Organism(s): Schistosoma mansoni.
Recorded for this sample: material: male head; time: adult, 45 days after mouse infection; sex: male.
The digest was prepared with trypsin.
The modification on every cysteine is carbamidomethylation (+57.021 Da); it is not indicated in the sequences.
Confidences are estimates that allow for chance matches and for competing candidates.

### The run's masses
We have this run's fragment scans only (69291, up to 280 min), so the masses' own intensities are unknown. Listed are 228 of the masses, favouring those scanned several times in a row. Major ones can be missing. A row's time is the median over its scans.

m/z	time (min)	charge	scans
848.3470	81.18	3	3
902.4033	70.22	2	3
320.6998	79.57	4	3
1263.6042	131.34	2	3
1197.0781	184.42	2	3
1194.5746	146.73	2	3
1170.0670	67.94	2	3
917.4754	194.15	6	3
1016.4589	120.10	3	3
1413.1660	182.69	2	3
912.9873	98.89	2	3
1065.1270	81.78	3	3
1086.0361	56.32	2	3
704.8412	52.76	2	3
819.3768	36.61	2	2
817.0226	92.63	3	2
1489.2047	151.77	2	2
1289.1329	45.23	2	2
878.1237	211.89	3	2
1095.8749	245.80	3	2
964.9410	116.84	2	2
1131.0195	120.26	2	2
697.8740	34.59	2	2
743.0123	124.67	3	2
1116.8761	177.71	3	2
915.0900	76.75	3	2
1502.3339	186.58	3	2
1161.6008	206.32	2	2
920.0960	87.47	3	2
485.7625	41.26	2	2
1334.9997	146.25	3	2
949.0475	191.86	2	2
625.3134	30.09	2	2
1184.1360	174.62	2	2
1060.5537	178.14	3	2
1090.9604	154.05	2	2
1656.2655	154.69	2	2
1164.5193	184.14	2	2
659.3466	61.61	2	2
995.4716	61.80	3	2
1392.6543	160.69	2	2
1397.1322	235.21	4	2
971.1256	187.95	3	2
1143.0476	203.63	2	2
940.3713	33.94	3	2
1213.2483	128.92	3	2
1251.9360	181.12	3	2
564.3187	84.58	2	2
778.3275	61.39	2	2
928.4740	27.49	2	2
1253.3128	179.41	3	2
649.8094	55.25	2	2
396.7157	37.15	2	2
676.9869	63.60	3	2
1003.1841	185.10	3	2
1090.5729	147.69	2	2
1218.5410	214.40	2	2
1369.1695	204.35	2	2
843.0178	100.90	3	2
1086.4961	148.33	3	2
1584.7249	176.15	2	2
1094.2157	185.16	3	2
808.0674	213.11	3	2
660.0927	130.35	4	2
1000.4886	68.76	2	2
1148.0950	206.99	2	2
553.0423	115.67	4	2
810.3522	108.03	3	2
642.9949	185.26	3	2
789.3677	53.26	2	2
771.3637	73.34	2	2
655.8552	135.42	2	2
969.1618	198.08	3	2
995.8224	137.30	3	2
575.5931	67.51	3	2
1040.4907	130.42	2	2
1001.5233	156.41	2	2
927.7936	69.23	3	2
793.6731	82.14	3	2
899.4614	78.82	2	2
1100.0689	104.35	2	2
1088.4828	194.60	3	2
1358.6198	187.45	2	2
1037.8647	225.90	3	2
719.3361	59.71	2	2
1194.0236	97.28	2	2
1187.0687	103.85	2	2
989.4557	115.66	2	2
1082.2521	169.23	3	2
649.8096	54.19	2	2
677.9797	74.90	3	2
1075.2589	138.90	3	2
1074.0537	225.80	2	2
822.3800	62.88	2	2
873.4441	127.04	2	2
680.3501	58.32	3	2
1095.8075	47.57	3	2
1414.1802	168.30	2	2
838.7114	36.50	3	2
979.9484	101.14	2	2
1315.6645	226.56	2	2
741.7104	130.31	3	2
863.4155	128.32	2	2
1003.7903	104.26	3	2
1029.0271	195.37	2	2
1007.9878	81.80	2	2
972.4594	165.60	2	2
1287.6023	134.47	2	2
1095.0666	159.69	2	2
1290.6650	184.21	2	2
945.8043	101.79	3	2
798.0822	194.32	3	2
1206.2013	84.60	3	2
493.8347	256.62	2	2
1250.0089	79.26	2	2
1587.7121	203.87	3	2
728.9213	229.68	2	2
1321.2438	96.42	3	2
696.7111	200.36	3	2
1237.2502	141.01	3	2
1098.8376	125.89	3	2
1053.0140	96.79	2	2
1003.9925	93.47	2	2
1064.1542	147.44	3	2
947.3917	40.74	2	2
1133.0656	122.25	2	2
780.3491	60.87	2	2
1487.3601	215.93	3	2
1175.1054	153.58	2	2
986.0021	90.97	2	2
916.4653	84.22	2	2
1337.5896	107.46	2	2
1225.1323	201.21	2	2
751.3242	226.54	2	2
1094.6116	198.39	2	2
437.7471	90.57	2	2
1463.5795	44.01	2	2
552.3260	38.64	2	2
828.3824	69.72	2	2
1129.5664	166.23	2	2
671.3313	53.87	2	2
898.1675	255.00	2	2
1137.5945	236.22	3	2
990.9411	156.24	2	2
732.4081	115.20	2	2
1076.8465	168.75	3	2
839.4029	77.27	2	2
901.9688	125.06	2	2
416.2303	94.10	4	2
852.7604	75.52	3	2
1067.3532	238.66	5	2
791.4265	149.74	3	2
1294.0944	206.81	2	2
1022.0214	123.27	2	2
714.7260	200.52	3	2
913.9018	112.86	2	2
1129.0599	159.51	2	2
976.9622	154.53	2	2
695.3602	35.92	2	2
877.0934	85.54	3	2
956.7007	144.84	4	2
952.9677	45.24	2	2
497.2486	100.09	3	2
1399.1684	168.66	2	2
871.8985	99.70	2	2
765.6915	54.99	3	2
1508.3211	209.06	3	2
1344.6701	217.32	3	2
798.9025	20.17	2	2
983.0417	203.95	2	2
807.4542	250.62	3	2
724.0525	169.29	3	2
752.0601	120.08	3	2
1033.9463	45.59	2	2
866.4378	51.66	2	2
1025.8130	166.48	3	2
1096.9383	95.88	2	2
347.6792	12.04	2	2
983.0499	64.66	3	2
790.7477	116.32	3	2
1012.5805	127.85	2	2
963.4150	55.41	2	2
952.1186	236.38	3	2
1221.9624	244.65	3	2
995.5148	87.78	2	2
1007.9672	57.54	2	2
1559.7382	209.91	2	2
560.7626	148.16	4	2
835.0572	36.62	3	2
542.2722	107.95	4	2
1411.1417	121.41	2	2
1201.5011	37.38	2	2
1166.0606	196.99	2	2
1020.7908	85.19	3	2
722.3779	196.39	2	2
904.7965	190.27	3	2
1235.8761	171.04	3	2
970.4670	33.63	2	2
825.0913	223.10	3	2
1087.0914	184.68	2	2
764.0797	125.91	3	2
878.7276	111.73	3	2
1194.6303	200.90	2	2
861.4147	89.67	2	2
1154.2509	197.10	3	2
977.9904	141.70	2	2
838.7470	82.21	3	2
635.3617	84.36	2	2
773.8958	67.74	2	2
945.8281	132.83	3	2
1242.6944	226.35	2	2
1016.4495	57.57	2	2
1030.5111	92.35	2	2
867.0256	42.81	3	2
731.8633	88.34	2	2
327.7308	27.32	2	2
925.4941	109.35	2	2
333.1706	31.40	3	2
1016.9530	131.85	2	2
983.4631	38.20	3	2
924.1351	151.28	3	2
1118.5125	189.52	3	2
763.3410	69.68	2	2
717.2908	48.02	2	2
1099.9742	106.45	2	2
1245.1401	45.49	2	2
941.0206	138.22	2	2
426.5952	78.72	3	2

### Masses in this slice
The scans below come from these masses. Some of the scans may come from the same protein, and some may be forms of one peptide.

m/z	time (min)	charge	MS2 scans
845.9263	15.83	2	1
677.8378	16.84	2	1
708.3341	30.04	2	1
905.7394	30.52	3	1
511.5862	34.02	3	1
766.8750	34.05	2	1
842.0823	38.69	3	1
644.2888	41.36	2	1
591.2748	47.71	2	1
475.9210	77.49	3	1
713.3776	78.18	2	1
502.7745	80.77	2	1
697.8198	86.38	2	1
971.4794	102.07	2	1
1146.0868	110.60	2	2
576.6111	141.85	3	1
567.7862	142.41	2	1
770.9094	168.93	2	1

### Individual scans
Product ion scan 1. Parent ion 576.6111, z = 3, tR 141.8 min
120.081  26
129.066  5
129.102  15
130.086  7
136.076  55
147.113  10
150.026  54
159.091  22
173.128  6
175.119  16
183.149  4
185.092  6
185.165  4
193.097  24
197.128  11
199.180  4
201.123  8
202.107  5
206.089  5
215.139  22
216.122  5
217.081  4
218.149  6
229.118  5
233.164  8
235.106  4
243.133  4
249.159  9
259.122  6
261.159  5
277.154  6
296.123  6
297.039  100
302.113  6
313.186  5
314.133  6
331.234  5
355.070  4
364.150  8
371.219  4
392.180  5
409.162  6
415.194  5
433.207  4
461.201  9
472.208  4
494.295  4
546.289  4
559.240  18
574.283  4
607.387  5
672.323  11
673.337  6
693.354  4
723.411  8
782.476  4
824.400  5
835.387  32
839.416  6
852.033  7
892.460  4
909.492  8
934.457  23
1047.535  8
Peak assignments:
mz,ion
175.119,y1
472.208,y3
559.240,y4
672.323,y5
835.387,y6
934.457,y7
1047.535,y8
193.097,a2
296.123,int(PSE-H2O)
314.133,int(PSE)
364.150,int(SEF)
461.201,int(PSEF)
574.283,int(PSEFL)
120.081,immonium F
136.076,immonium Y
Match: GYPSEFLVYLSHCR
Confidence in the match: very high

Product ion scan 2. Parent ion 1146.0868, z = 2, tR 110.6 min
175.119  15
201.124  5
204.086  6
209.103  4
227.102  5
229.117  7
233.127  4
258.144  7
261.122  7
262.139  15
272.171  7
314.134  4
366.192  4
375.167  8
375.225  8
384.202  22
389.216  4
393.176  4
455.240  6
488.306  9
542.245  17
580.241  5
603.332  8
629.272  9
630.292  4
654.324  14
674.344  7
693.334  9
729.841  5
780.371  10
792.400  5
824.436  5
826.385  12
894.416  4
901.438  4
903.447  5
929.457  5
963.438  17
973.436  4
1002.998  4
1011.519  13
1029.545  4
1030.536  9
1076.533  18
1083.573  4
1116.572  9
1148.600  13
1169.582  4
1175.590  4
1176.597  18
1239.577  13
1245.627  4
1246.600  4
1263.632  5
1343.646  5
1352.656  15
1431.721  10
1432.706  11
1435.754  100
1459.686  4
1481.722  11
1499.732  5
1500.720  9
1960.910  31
Peak assignments:
mz,ion
262.139,y2
375.225,y3
488.306,y4
603.332,y5
1029.545,y9
1116.572,y10
384.202,b3
455.240,b4
826.385,b7
963.438,b8
1076.533,b9
1175.590,b10
1011.519,y9-H2O
366.192,b3-H2O
314.134,int(SPE)
542.245,int(PESLD)
Match: FVHAENQHLVSPESLDLLDK
Confidence in the match: very high

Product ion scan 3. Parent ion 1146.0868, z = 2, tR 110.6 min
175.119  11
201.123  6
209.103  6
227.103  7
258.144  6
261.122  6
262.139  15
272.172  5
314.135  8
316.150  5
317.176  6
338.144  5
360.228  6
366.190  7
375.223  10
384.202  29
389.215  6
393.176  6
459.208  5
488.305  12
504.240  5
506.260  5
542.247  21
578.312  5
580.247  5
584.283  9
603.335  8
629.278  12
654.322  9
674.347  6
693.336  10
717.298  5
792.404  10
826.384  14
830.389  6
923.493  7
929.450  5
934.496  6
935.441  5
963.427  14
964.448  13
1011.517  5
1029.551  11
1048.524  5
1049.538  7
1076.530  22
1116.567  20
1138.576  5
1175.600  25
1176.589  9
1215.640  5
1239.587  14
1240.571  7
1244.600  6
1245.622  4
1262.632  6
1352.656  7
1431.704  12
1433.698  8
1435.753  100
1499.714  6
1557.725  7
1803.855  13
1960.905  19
Same precursor as scan 2 and at about the same time. Recurring here: that scan's b9, b10, y2, y3, y4, y5, y9 and y10.
Peak assignments:
mz,ion
262.139,y2
375.223,y3
488.305,y4
603.335,y5
1029.551,y9
1116.567,y10
1215.640,y11
384.202,b3
584.283,b5
826.384,b7
963.427,b8
1076.530,b9
1175.600,b10
1262.632,b11
1803.855,b16
1011.517,y9-H2O
366.190,b3-H2O
1244.600,b11-H2O
1245.622,b11-NH3
1557.725,b14-H2O
935.441,a8
1048.524,a9
314.135,int(SPE)
316.150,int(SLD)
338.144,int(HAE)
542.247,int(PESLD)
Match: FVHAENQHLVSPESLDLLDK
Confidence in the match: very high

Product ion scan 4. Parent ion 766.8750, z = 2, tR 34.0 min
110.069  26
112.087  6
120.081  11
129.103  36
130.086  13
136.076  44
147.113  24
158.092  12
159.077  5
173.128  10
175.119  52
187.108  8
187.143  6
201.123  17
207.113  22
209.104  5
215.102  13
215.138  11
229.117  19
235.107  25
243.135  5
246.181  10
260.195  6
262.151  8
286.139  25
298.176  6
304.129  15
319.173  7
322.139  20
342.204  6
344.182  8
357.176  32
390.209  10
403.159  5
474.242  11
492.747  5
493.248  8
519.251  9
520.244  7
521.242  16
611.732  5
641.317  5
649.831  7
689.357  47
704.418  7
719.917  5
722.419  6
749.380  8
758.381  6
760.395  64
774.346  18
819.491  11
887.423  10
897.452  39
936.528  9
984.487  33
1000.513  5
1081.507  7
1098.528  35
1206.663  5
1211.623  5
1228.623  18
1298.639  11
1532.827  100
Peak assignments:
mz,ion
175.119,y1
262.151,y2
390.209,y3
519.251,y4
689.357,y6
760.395,y7
897.452,y8
984.487,y9
492.747,y9^2+
1098.528,y10
1211.623,y11
1298.639,y12
649.831,y12^2+
235.107,b2
322.139,b3
158.092,y1-NH3
1081.507,y10-NH3
641.317,y12-NH3^2+
304.129,b3-H2O
207.113,a2
159.077,int(AS)
173.128,int(SL-CO)
201.123,int(SL)
209.104,int(HA)
215.138,int(IE-CO)
243.135,int(IE)
110.069,immonium H
112.087,immonium R-NH3
136.076,immonium Y
Match: YASLNSHAGIEQSR
Confidence in the match: very high

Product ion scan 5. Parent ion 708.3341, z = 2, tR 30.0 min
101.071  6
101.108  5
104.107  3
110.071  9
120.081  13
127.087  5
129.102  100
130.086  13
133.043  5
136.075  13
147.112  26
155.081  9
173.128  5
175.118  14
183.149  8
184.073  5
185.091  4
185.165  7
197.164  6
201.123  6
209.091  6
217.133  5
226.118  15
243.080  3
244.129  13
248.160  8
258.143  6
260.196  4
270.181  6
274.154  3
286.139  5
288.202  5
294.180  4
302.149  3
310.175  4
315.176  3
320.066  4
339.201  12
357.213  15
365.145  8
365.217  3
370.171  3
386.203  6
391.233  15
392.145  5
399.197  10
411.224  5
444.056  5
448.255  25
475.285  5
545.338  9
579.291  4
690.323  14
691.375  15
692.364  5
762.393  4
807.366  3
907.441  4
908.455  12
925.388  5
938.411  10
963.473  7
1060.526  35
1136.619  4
Peak assignments:
mz,ion
147.112,y1
248.160,y2
411.224,y3
129.102,y1-H2O
130.086,y1-NH3
101.108,a1
133.043,immonium C(cam)
136.075,immonium Y
Match: KICTDCNIYTK
Confidence in the match: high
Likely also present: DKLPSNASESQLK, charge 2, m/z 708.87; its peaks: b2 244.129, y2 260.196, b3 357.213, y4 475.285, y9 963.473, y10 1060.526

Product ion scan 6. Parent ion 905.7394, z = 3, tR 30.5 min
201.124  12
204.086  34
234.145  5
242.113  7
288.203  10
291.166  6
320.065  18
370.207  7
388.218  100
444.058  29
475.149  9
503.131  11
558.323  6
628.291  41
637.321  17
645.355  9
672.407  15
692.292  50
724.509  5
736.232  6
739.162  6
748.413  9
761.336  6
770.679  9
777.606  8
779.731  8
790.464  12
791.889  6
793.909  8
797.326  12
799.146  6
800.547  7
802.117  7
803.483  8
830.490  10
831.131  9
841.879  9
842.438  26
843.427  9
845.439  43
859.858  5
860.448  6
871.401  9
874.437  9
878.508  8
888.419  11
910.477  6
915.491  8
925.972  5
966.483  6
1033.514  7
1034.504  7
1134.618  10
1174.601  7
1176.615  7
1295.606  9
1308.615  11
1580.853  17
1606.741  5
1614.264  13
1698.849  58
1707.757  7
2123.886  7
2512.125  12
Peak assignments:
mz,ion
2512.125,b23
871.401,b17-H2O^2+
Match: SVTNGSIASQKSNTHCSCYSDINGK
Confidence in the match: low
Other possibilities: GDEQDSFGFHEYDSQISTPEASLR (very low)
Another sequence also explains some of the peaks.

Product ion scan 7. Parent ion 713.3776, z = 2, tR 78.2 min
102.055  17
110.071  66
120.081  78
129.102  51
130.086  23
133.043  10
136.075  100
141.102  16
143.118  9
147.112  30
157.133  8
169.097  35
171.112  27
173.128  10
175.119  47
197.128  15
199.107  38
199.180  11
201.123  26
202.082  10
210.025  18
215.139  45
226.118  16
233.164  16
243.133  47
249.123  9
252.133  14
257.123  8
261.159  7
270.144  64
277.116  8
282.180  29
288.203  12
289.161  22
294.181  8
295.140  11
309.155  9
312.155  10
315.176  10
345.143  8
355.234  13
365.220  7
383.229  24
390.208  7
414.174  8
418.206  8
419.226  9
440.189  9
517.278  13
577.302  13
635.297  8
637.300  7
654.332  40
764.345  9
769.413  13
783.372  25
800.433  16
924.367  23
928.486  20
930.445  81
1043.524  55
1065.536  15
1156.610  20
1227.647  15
Peak assignments:
mz,ion
175.119,y1
289.161,y2
418.206,y3
654.332,y5
783.372,y6
930.445,y7
1043.524,y8
1156.610,y9
1227.647,y10
199.107,b2
270.144,b3
383.229,b4
637.300,y5-NH3
252.133,b3-H2O
365.220,b4-H2O
171.112,a2
355.234,a4
141.102,int(PA-CO)
169.097,int(PA)
233.164,int(IF-CO)
249.123,int(FE-CO)
261.159,int(IF)
277.116,int(FE)
282.180,int(PAL)
414.174,int(FEH)
102.055,immonium E
110.071,immonium H
120.081,immonium F
Match: TPALIFEHVENR
Confidence in the match: very high
Likely also present: LEFLCETDTNGK, charge 2, m/z 713.82; its peaks: y1 147.112, b2 243.133, y4 419.226, y6 635.297, y7 764.345, y8 924.367

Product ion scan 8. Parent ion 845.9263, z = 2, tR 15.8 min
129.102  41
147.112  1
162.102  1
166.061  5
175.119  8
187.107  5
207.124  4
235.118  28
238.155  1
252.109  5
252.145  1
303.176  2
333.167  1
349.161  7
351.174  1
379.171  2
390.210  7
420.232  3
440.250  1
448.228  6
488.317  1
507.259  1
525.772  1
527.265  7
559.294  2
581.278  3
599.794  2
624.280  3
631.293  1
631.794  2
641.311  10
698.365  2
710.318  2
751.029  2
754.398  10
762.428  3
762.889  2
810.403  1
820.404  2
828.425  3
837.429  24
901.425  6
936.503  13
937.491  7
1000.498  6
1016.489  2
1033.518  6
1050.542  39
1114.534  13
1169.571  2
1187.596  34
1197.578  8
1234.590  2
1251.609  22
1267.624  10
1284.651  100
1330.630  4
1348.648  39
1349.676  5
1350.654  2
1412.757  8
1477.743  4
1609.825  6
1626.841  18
Peak assignments:
mz,ion
175.119,y1
303.176,y2
390.210,y3
527.265,y4
641.311,y5
754.398,y6
901.425,y7
1000.498,y8
1114.534,y9
1251.609,y10
1348.648,y11
440.250,b4
1050.542,b9
525.772,b9^2+
624.280,y5-NH3
837.429,y7-CH4SO
936.503,y8-CH4SO
1187.596,y10-CH4SO
1234.590,y10-NH3
1284.651,y11-CH4SO
1330.630,y11-H2O
1412.757,y12-CH4SO
559.294,b5-H2O
1033.518,b9-NH3
187.107,a2
349.161,int(PHN)
351.174,int(HNV)
448.228,int(PHNV)
Match: DVKPHNVM[+15.9949]INHSQR
Confidence in the match: very high

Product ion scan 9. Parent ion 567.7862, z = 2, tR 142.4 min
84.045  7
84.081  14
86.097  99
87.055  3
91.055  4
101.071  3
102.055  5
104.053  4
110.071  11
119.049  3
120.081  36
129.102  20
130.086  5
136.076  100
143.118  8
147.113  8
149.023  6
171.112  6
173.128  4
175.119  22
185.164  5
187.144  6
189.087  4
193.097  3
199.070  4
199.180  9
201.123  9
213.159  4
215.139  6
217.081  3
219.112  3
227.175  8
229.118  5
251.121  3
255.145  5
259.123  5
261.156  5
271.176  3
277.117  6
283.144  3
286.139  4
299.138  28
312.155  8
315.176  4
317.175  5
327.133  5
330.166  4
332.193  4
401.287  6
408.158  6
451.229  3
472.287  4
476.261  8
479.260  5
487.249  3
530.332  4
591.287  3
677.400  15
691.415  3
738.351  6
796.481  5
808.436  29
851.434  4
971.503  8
Peak assignments:
mz,ion
175.119,y1
401.287,y3
530.332,y4
677.400,y5
808.436,y6
971.503,y7
327.133,b2
271.176,y2-NH3
299.138,a2
199.180,int(LL-CO)
227.175,int(LL)
277.117,int(FE)
408.158,int(MFE)
84.045,immonium E-H2O
86.097,immonium L/I
102.055,immonium E
104.053,immonium M
120.081,immonium F
136.076,immonium Y
Match: YYMFELLR
Confidence in the match: very high

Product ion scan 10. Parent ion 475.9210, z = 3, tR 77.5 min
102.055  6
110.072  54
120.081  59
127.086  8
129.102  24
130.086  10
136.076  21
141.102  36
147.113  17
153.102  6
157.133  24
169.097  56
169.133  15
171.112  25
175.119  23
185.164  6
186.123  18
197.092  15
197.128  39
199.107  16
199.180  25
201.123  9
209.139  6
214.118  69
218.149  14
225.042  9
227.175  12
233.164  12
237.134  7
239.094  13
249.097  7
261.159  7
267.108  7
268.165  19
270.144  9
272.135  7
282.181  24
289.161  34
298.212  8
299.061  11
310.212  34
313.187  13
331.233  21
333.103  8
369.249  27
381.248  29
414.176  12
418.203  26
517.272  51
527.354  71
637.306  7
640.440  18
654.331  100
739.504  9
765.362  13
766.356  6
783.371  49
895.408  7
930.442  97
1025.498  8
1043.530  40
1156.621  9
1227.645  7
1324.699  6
Same neutral mass as scan 7, in a different charge state. Recurring here: scan 7's y1, y2, y3, y5, y6, y7, y8 and y10.
Peak assignments:
mz,ion
175.119,y1
289.161,y2
418.203,y3
517.272,y4
654.331,y5
783.371,y6
930.442,y7
1043.530,y8
1227.645,y10
1324.699,y11
199.107,b2
270.144,b3
272.135,y2-NH3
637.306,y5-NH3
765.362,y6-H2O
171.112,a2
141.102,int(PA-CO)
169.097,int(PA)
199.180,int(LI-CO)
209.139,int(HV-CO)
227.175,int(LI)
233.164,int(IF-CO)
237.134,int(HV)
249.097,int(EH-H2O)
261.159,int(IF)
267.108,int(EH)
282.181,int(PAL)
298.212,int(ALI)
414.176,int(FEH)
102.055,immonium E
110.072,immonium H
120.081,immonium F
Match: TPALIFEHVENR
Confidence in the match: very high

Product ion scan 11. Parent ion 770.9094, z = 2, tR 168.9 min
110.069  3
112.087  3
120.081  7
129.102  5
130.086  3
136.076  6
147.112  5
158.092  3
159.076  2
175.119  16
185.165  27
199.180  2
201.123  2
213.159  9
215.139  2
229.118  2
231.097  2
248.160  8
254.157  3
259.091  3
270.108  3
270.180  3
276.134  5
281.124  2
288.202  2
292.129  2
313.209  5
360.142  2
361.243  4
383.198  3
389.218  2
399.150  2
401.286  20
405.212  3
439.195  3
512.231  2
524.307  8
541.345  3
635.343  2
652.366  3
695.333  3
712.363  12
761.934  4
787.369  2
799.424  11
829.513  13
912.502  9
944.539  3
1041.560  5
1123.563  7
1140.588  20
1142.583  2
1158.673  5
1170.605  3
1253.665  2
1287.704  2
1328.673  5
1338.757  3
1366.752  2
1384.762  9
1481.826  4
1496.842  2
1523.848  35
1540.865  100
Peak assignments:
mz,ion
147.112,y1
248.160,y2
361.243,y3
524.307,y4
652.366,y5
1041.560,y8
1170.605,y9
1328.673,y11
213.159,b2
270.180,b3
129.102,y1-H2O
130.086,y1-NH3
635.343,y5-NH3
185.165,a2
360.142,int(TEE)
389.218,int(LFQ)
405.212,int(QYL)
439.195,int(FQY)
120.081,immonium F
136.076,immonium Y
Match: VLGTEELFQYLTK
Confidence in the match: high
Likely also present: RPETLDSLLDLLR, charge 2, m/z 770.94; its peaks: y1 175.119, y2 288.202, y3 401.286, b6 712.363, y7 829.513, y8 944.539, b10 1140.588, y10 1158.673, b11 1253.665, b12 1366.752, y12 1384.762

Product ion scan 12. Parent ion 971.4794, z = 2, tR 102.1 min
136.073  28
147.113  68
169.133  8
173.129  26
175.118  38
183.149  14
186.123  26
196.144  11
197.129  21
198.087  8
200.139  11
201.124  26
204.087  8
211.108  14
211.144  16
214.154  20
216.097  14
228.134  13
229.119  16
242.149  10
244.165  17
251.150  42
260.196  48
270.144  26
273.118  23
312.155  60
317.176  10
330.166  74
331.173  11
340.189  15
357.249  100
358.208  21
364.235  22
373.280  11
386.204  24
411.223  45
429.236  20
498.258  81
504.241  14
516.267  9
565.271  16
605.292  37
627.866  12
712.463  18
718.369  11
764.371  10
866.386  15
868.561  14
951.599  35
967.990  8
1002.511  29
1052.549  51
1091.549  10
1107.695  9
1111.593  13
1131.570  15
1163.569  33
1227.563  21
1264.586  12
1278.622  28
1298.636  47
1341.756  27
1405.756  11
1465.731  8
Peak assignments:
mz,ion
147.113,y1
504.241,y4
605.292,y5
718.369,y6
1002.511,y9
1131.570,y10
1278.622,y11
186.123,b2
565.271,b5
331.173,b3-H2O
136.073,immonium Y
Match: GKYSEVFEGLNITNNEK
Confidence in the match: very high

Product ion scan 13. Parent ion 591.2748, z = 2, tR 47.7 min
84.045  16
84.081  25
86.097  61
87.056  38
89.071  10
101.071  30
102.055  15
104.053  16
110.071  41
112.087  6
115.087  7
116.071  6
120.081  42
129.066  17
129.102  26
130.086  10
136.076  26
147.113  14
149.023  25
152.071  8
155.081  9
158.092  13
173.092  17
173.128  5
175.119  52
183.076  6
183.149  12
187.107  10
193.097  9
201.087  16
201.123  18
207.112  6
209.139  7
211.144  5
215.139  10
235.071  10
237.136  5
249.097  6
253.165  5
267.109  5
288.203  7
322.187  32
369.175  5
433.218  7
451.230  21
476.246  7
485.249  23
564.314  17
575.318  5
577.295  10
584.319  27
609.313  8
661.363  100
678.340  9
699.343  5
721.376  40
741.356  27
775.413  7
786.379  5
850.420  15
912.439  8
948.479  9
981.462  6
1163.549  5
Peak assignments:
mz,ion
175.119,y1
322.187,y2
485.249,y3
584.319,y4
721.376,y5
850.420,y6
981.462,y7
201.087,b2
158.092,y1-NH3
183.076,b2-H2O
102.055,a1
173.092,a2
84.045,immonium E-H2O
104.053,immonium M
110.071,immonium H
112.087,immonium R-NH3
120.081,immonium F
136.076,immonium Y
Match: EAMEHVYFR
Confidence in the match: very high

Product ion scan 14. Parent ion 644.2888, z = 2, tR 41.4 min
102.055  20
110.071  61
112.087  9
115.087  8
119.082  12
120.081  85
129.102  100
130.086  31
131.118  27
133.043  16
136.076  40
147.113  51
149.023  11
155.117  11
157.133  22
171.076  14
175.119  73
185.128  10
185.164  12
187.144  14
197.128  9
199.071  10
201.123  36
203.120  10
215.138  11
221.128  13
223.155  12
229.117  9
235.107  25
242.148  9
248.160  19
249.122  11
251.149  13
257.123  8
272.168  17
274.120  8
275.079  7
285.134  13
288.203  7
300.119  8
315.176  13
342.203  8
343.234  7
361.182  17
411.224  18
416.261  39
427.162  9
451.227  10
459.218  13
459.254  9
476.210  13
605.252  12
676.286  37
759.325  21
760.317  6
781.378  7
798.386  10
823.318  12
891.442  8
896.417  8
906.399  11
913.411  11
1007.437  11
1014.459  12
Compared with scan 5, this peptide measures about 128.09 Da lighter. The peaks in common include scan 5's y1, y2 and y3.
Peak assignments:
mz,ion
147.113,y1
248.160,y2
411.224,y3
798.386,y6
913.411,y7
1014.459,y8
274.120,b2
129.102,y1-H2O
130.086,y1-NH3
133.043,immonium C(cam)
136.076,immonium Y
Match: ICTDCNIYTK
Confidence in the match: very high
Likely also present: ESTFM[+15.9949]AEDADR, charge 2, m/z 644.26; its peaks: y1 175.119, y3 361.182, y4 476.210, y5 605.252, y6 676.286

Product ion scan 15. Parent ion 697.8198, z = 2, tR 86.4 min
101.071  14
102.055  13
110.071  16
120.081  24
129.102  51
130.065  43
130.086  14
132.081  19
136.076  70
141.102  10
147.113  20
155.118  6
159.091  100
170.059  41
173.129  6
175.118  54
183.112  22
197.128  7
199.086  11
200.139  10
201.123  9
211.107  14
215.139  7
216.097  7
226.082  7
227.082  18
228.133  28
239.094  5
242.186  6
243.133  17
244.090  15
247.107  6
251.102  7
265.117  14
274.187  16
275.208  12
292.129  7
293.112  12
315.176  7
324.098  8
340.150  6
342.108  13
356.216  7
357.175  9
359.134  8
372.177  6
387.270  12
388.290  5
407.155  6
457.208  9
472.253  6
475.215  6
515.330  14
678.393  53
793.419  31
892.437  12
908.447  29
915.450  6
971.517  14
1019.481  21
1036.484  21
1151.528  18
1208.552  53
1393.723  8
Peak assignments:
mz,ion
175.118,y1
274.187,y2
387.270,y3
515.330,y4
678.393,y5
793.419,y6
908.447,y7
1151.528,y9
1208.552,y10
359.134,b3
1019.481,y8-NH3
216.097,int(DQ-CO)
244.090,int(DQ)
292.129,int(YQ)
407.155,int(DYQ)
101.071,immonium Q
136.076,immonium Y
159.091,immonium W
Match: WGDQDDYQIVR
Confidence in the match: very high

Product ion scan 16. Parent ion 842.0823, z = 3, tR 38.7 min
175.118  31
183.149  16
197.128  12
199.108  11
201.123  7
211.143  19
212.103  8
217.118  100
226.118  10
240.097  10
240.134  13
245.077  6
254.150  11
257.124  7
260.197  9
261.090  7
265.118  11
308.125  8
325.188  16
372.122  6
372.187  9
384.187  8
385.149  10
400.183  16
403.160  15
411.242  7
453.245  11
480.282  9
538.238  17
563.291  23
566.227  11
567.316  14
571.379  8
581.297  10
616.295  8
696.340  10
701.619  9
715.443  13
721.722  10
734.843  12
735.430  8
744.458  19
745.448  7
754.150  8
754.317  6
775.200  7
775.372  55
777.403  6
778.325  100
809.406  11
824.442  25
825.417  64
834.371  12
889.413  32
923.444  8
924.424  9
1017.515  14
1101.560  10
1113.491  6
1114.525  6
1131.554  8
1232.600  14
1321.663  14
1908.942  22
Peak assignments:
mz,ion
217.118,y2
616.295,y6
211.143,b2
567.316,b6
809.406,b8
923.444,b9
1908.942,b19
199.108,y2-H2O
183.149,a2
254.150,int(PVG)
325.188,int(PVGA)
400.183,int(PSTN)
Match: IPVGAQ[+0.9840]QNNDGNKKPGSTTPSTNPT
Confidence in the match: low
Other possibilities: IPVGAQQN[+0.9840]NDGNKKPGSTTPSTNPT (very low); IPVGAQQNN[+0.9840]DGNKKPGSTTPSTNPT (very low)
The peaks do not settle the modification site.

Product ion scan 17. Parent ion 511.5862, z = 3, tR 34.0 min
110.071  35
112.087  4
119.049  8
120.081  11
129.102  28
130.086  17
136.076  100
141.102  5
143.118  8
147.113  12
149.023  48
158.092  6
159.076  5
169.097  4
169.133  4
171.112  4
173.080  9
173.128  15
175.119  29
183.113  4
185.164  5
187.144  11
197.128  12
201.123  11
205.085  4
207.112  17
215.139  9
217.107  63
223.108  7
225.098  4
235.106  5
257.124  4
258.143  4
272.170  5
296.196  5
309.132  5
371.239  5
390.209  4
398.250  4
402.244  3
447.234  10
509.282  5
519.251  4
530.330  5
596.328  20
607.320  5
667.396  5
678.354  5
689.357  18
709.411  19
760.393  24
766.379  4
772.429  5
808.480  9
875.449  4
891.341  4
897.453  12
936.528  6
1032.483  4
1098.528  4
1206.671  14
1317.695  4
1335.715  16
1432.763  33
The same neutral mass as scan 4, at another charge and at about the same time. The peaks in common include scan 4's b2, y1, y3, y4, y6, y7, y8 and y10.
Peak assignments:
mz,ion
175.119,y1
390.209,y3
519.251,y4
689.357,y6
760.393,y7
897.453,y8
1098.528,y10
235.106,b2
158.092,y1-NH3
207.112,a2
110.071,immonium H
112.087,immonium R-NH3
136.076,immonium Y
Match: YASLNSHAGIEQSR
Confidence in the match: very high
Likely also present: VPENRPTAHELLR, charge 3, m/z 511.28; its peaks: b2 197.128, y4 530.330, y8 936.528, y10 1206.671, y11 1335.715, y12 1432.763

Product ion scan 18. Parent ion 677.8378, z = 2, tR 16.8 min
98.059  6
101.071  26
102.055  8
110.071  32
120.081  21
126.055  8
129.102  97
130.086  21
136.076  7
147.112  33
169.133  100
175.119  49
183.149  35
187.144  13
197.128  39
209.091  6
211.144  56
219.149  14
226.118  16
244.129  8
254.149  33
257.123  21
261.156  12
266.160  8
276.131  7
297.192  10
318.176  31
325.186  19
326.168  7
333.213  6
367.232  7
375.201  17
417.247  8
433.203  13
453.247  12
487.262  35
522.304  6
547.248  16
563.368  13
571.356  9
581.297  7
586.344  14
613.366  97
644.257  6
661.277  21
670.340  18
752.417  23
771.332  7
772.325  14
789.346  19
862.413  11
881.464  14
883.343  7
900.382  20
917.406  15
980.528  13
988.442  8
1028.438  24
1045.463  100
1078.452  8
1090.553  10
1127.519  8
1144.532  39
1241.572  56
Peak assignments:
mz,ion
147.112,y1
261.156,y2
318.176,y3
433.203,y4
547.248,y5
789.346,y7
917.406,y8
988.442,y9
1045.463,y10
1144.532,y11
211.144,b2
367.232,b4
129.102,y1-H2O
130.086,y1-NH3
244.129,y2-NH3
644.257,y6-NH3
771.332,y7-H2O
772.325,y7-NH3
900.382,y8-NH3
1028.438,y10-NH3
183.149,a2
254.149,int(PVG)
257.123,int(GAQ)
325.186,int(PVGA)
453.247,int(PVGAQ)
101.071,immonium Q
Match: IPVGAQQNNDGNK
Confidence in the match: very high

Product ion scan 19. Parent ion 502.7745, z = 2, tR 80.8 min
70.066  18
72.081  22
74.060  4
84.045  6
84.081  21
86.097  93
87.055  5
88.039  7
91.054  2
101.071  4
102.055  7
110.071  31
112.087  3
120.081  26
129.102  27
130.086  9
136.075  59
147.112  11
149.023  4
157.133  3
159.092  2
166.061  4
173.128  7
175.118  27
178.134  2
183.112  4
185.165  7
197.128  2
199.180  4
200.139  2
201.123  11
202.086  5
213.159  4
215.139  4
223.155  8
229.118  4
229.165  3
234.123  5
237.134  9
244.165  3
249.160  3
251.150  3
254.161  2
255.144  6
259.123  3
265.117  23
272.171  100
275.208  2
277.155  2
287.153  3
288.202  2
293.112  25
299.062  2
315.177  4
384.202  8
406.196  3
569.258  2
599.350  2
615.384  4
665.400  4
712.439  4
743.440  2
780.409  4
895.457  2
Peak assignments:
mz,ion
175.118,y1
272.171,y2
599.350,y5
712.439,y6
293.112,b2
406.196,b3
254.161,y2-H2O
255.144,y2-NH3
265.117,a2
185.165,int(IV-CO)
201.123,int(LD-CO)
213.159,int(IV)
229.118,int(LD)
70.066,immonium P
72.081,immonium V
84.045,immonium E-H2O
86.097,immonium L/I
88.039,immonium D
102.055,immonium E
112.087,immonium R-NH3
136.075,immonium Y
Match: YEIVLDPR
Confidence in the match: high

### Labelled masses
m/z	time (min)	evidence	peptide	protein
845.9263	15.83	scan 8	DVKPHNVM[+15.9949]INHSQR	non-specific serine/threonine protein kinase (G4VR11)
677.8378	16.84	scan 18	IPVGAQQNNDGNK	non-specific serine/threonine protein kinase (G4VR11)
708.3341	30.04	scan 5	KICTDCNIYTK	P25 alpha-related (G4LUA3)
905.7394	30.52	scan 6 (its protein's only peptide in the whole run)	SVTNGSIASQKSNTHCSCYSDINGK (uncertain)	Enoyl-CoA hydratase-related (G4VTG8), if the peptide is right (rests on one peptide)
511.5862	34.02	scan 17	YASLNSHAGIEQSR	non-specific serine/threonine protein kinase (A0A3Q0KUC3)
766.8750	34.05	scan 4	YASLNSHAGIEQSR	non-specific serine/threonine protein kinase (A0A3Q0KUC3)
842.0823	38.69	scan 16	IPVGAQ[+0.9840]QNNDGNKKPGSTTPSTNPT (only a guess)	non-specific serine/threonine protein kinase (G4VR11), if the peptide is right
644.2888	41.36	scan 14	ICTDCNIYTK	P25 alpha-related (G4LUA3)
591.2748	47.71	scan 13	EAMEHVYFR	non-specific serine/threonine protein kinase (G4VR11)
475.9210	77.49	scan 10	TPALIFEHVENR	non-specific serine/threonine protein kinase (G4VR11)
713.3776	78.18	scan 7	TPALIFEHVENR	non-specific serine/threonine protein kinase (G4VR11)
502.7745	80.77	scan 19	YEIVLDPR	non-specific serine/threonine protein kinase (G4VR11)
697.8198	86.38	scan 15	WGDQDDYQIVR	non-specific serine/threonine protein kinase (G4VR11)
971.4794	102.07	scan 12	GKYSEVFEGLNITNNEK	non-specific serine/threonine protein kinase (G4VR11)
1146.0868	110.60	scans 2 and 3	FVHAENQHLVSPESLDLLDK	non-specific serine/threonine protein kinase (G4VR11)
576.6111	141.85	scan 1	GYPSEFLVYLSHCR	non-specific serine/threonine protein kinase (A0A3Q0KUC3)
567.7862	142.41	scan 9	YYMFELLR	non-specific serine/threonine protein kinase (G4VR11)
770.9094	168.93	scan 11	VLGTEELFQYLTK	non-specific serine/threonine protein kinase (G4VR11)

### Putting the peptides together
- Scans 1, 4 and 17: 2 peptides of non-specific serine/threonine protein kinase (A0A3Q0KUC3). These scans cover residues 191-204 and 255-268 of its 378 residues.
- Scans 2, 3, 7, 8, 9, 10, 11, 12, 13, 15, 18 and 19: 10 peptides of non-specific serine/threonine protein kinase (G4VR11). These scans cover residues 31-41, 46-62, 106-117, 133-140, 154-167, 246-266, 282-301, 315-323 and 333-345 of its 357 residues. Scan 16 may belong here too.
- Scans 5 and 14: 2 peptides of P25 alpha-related (G4LUA3). These scans cover residues 29-39 of its 173 residues.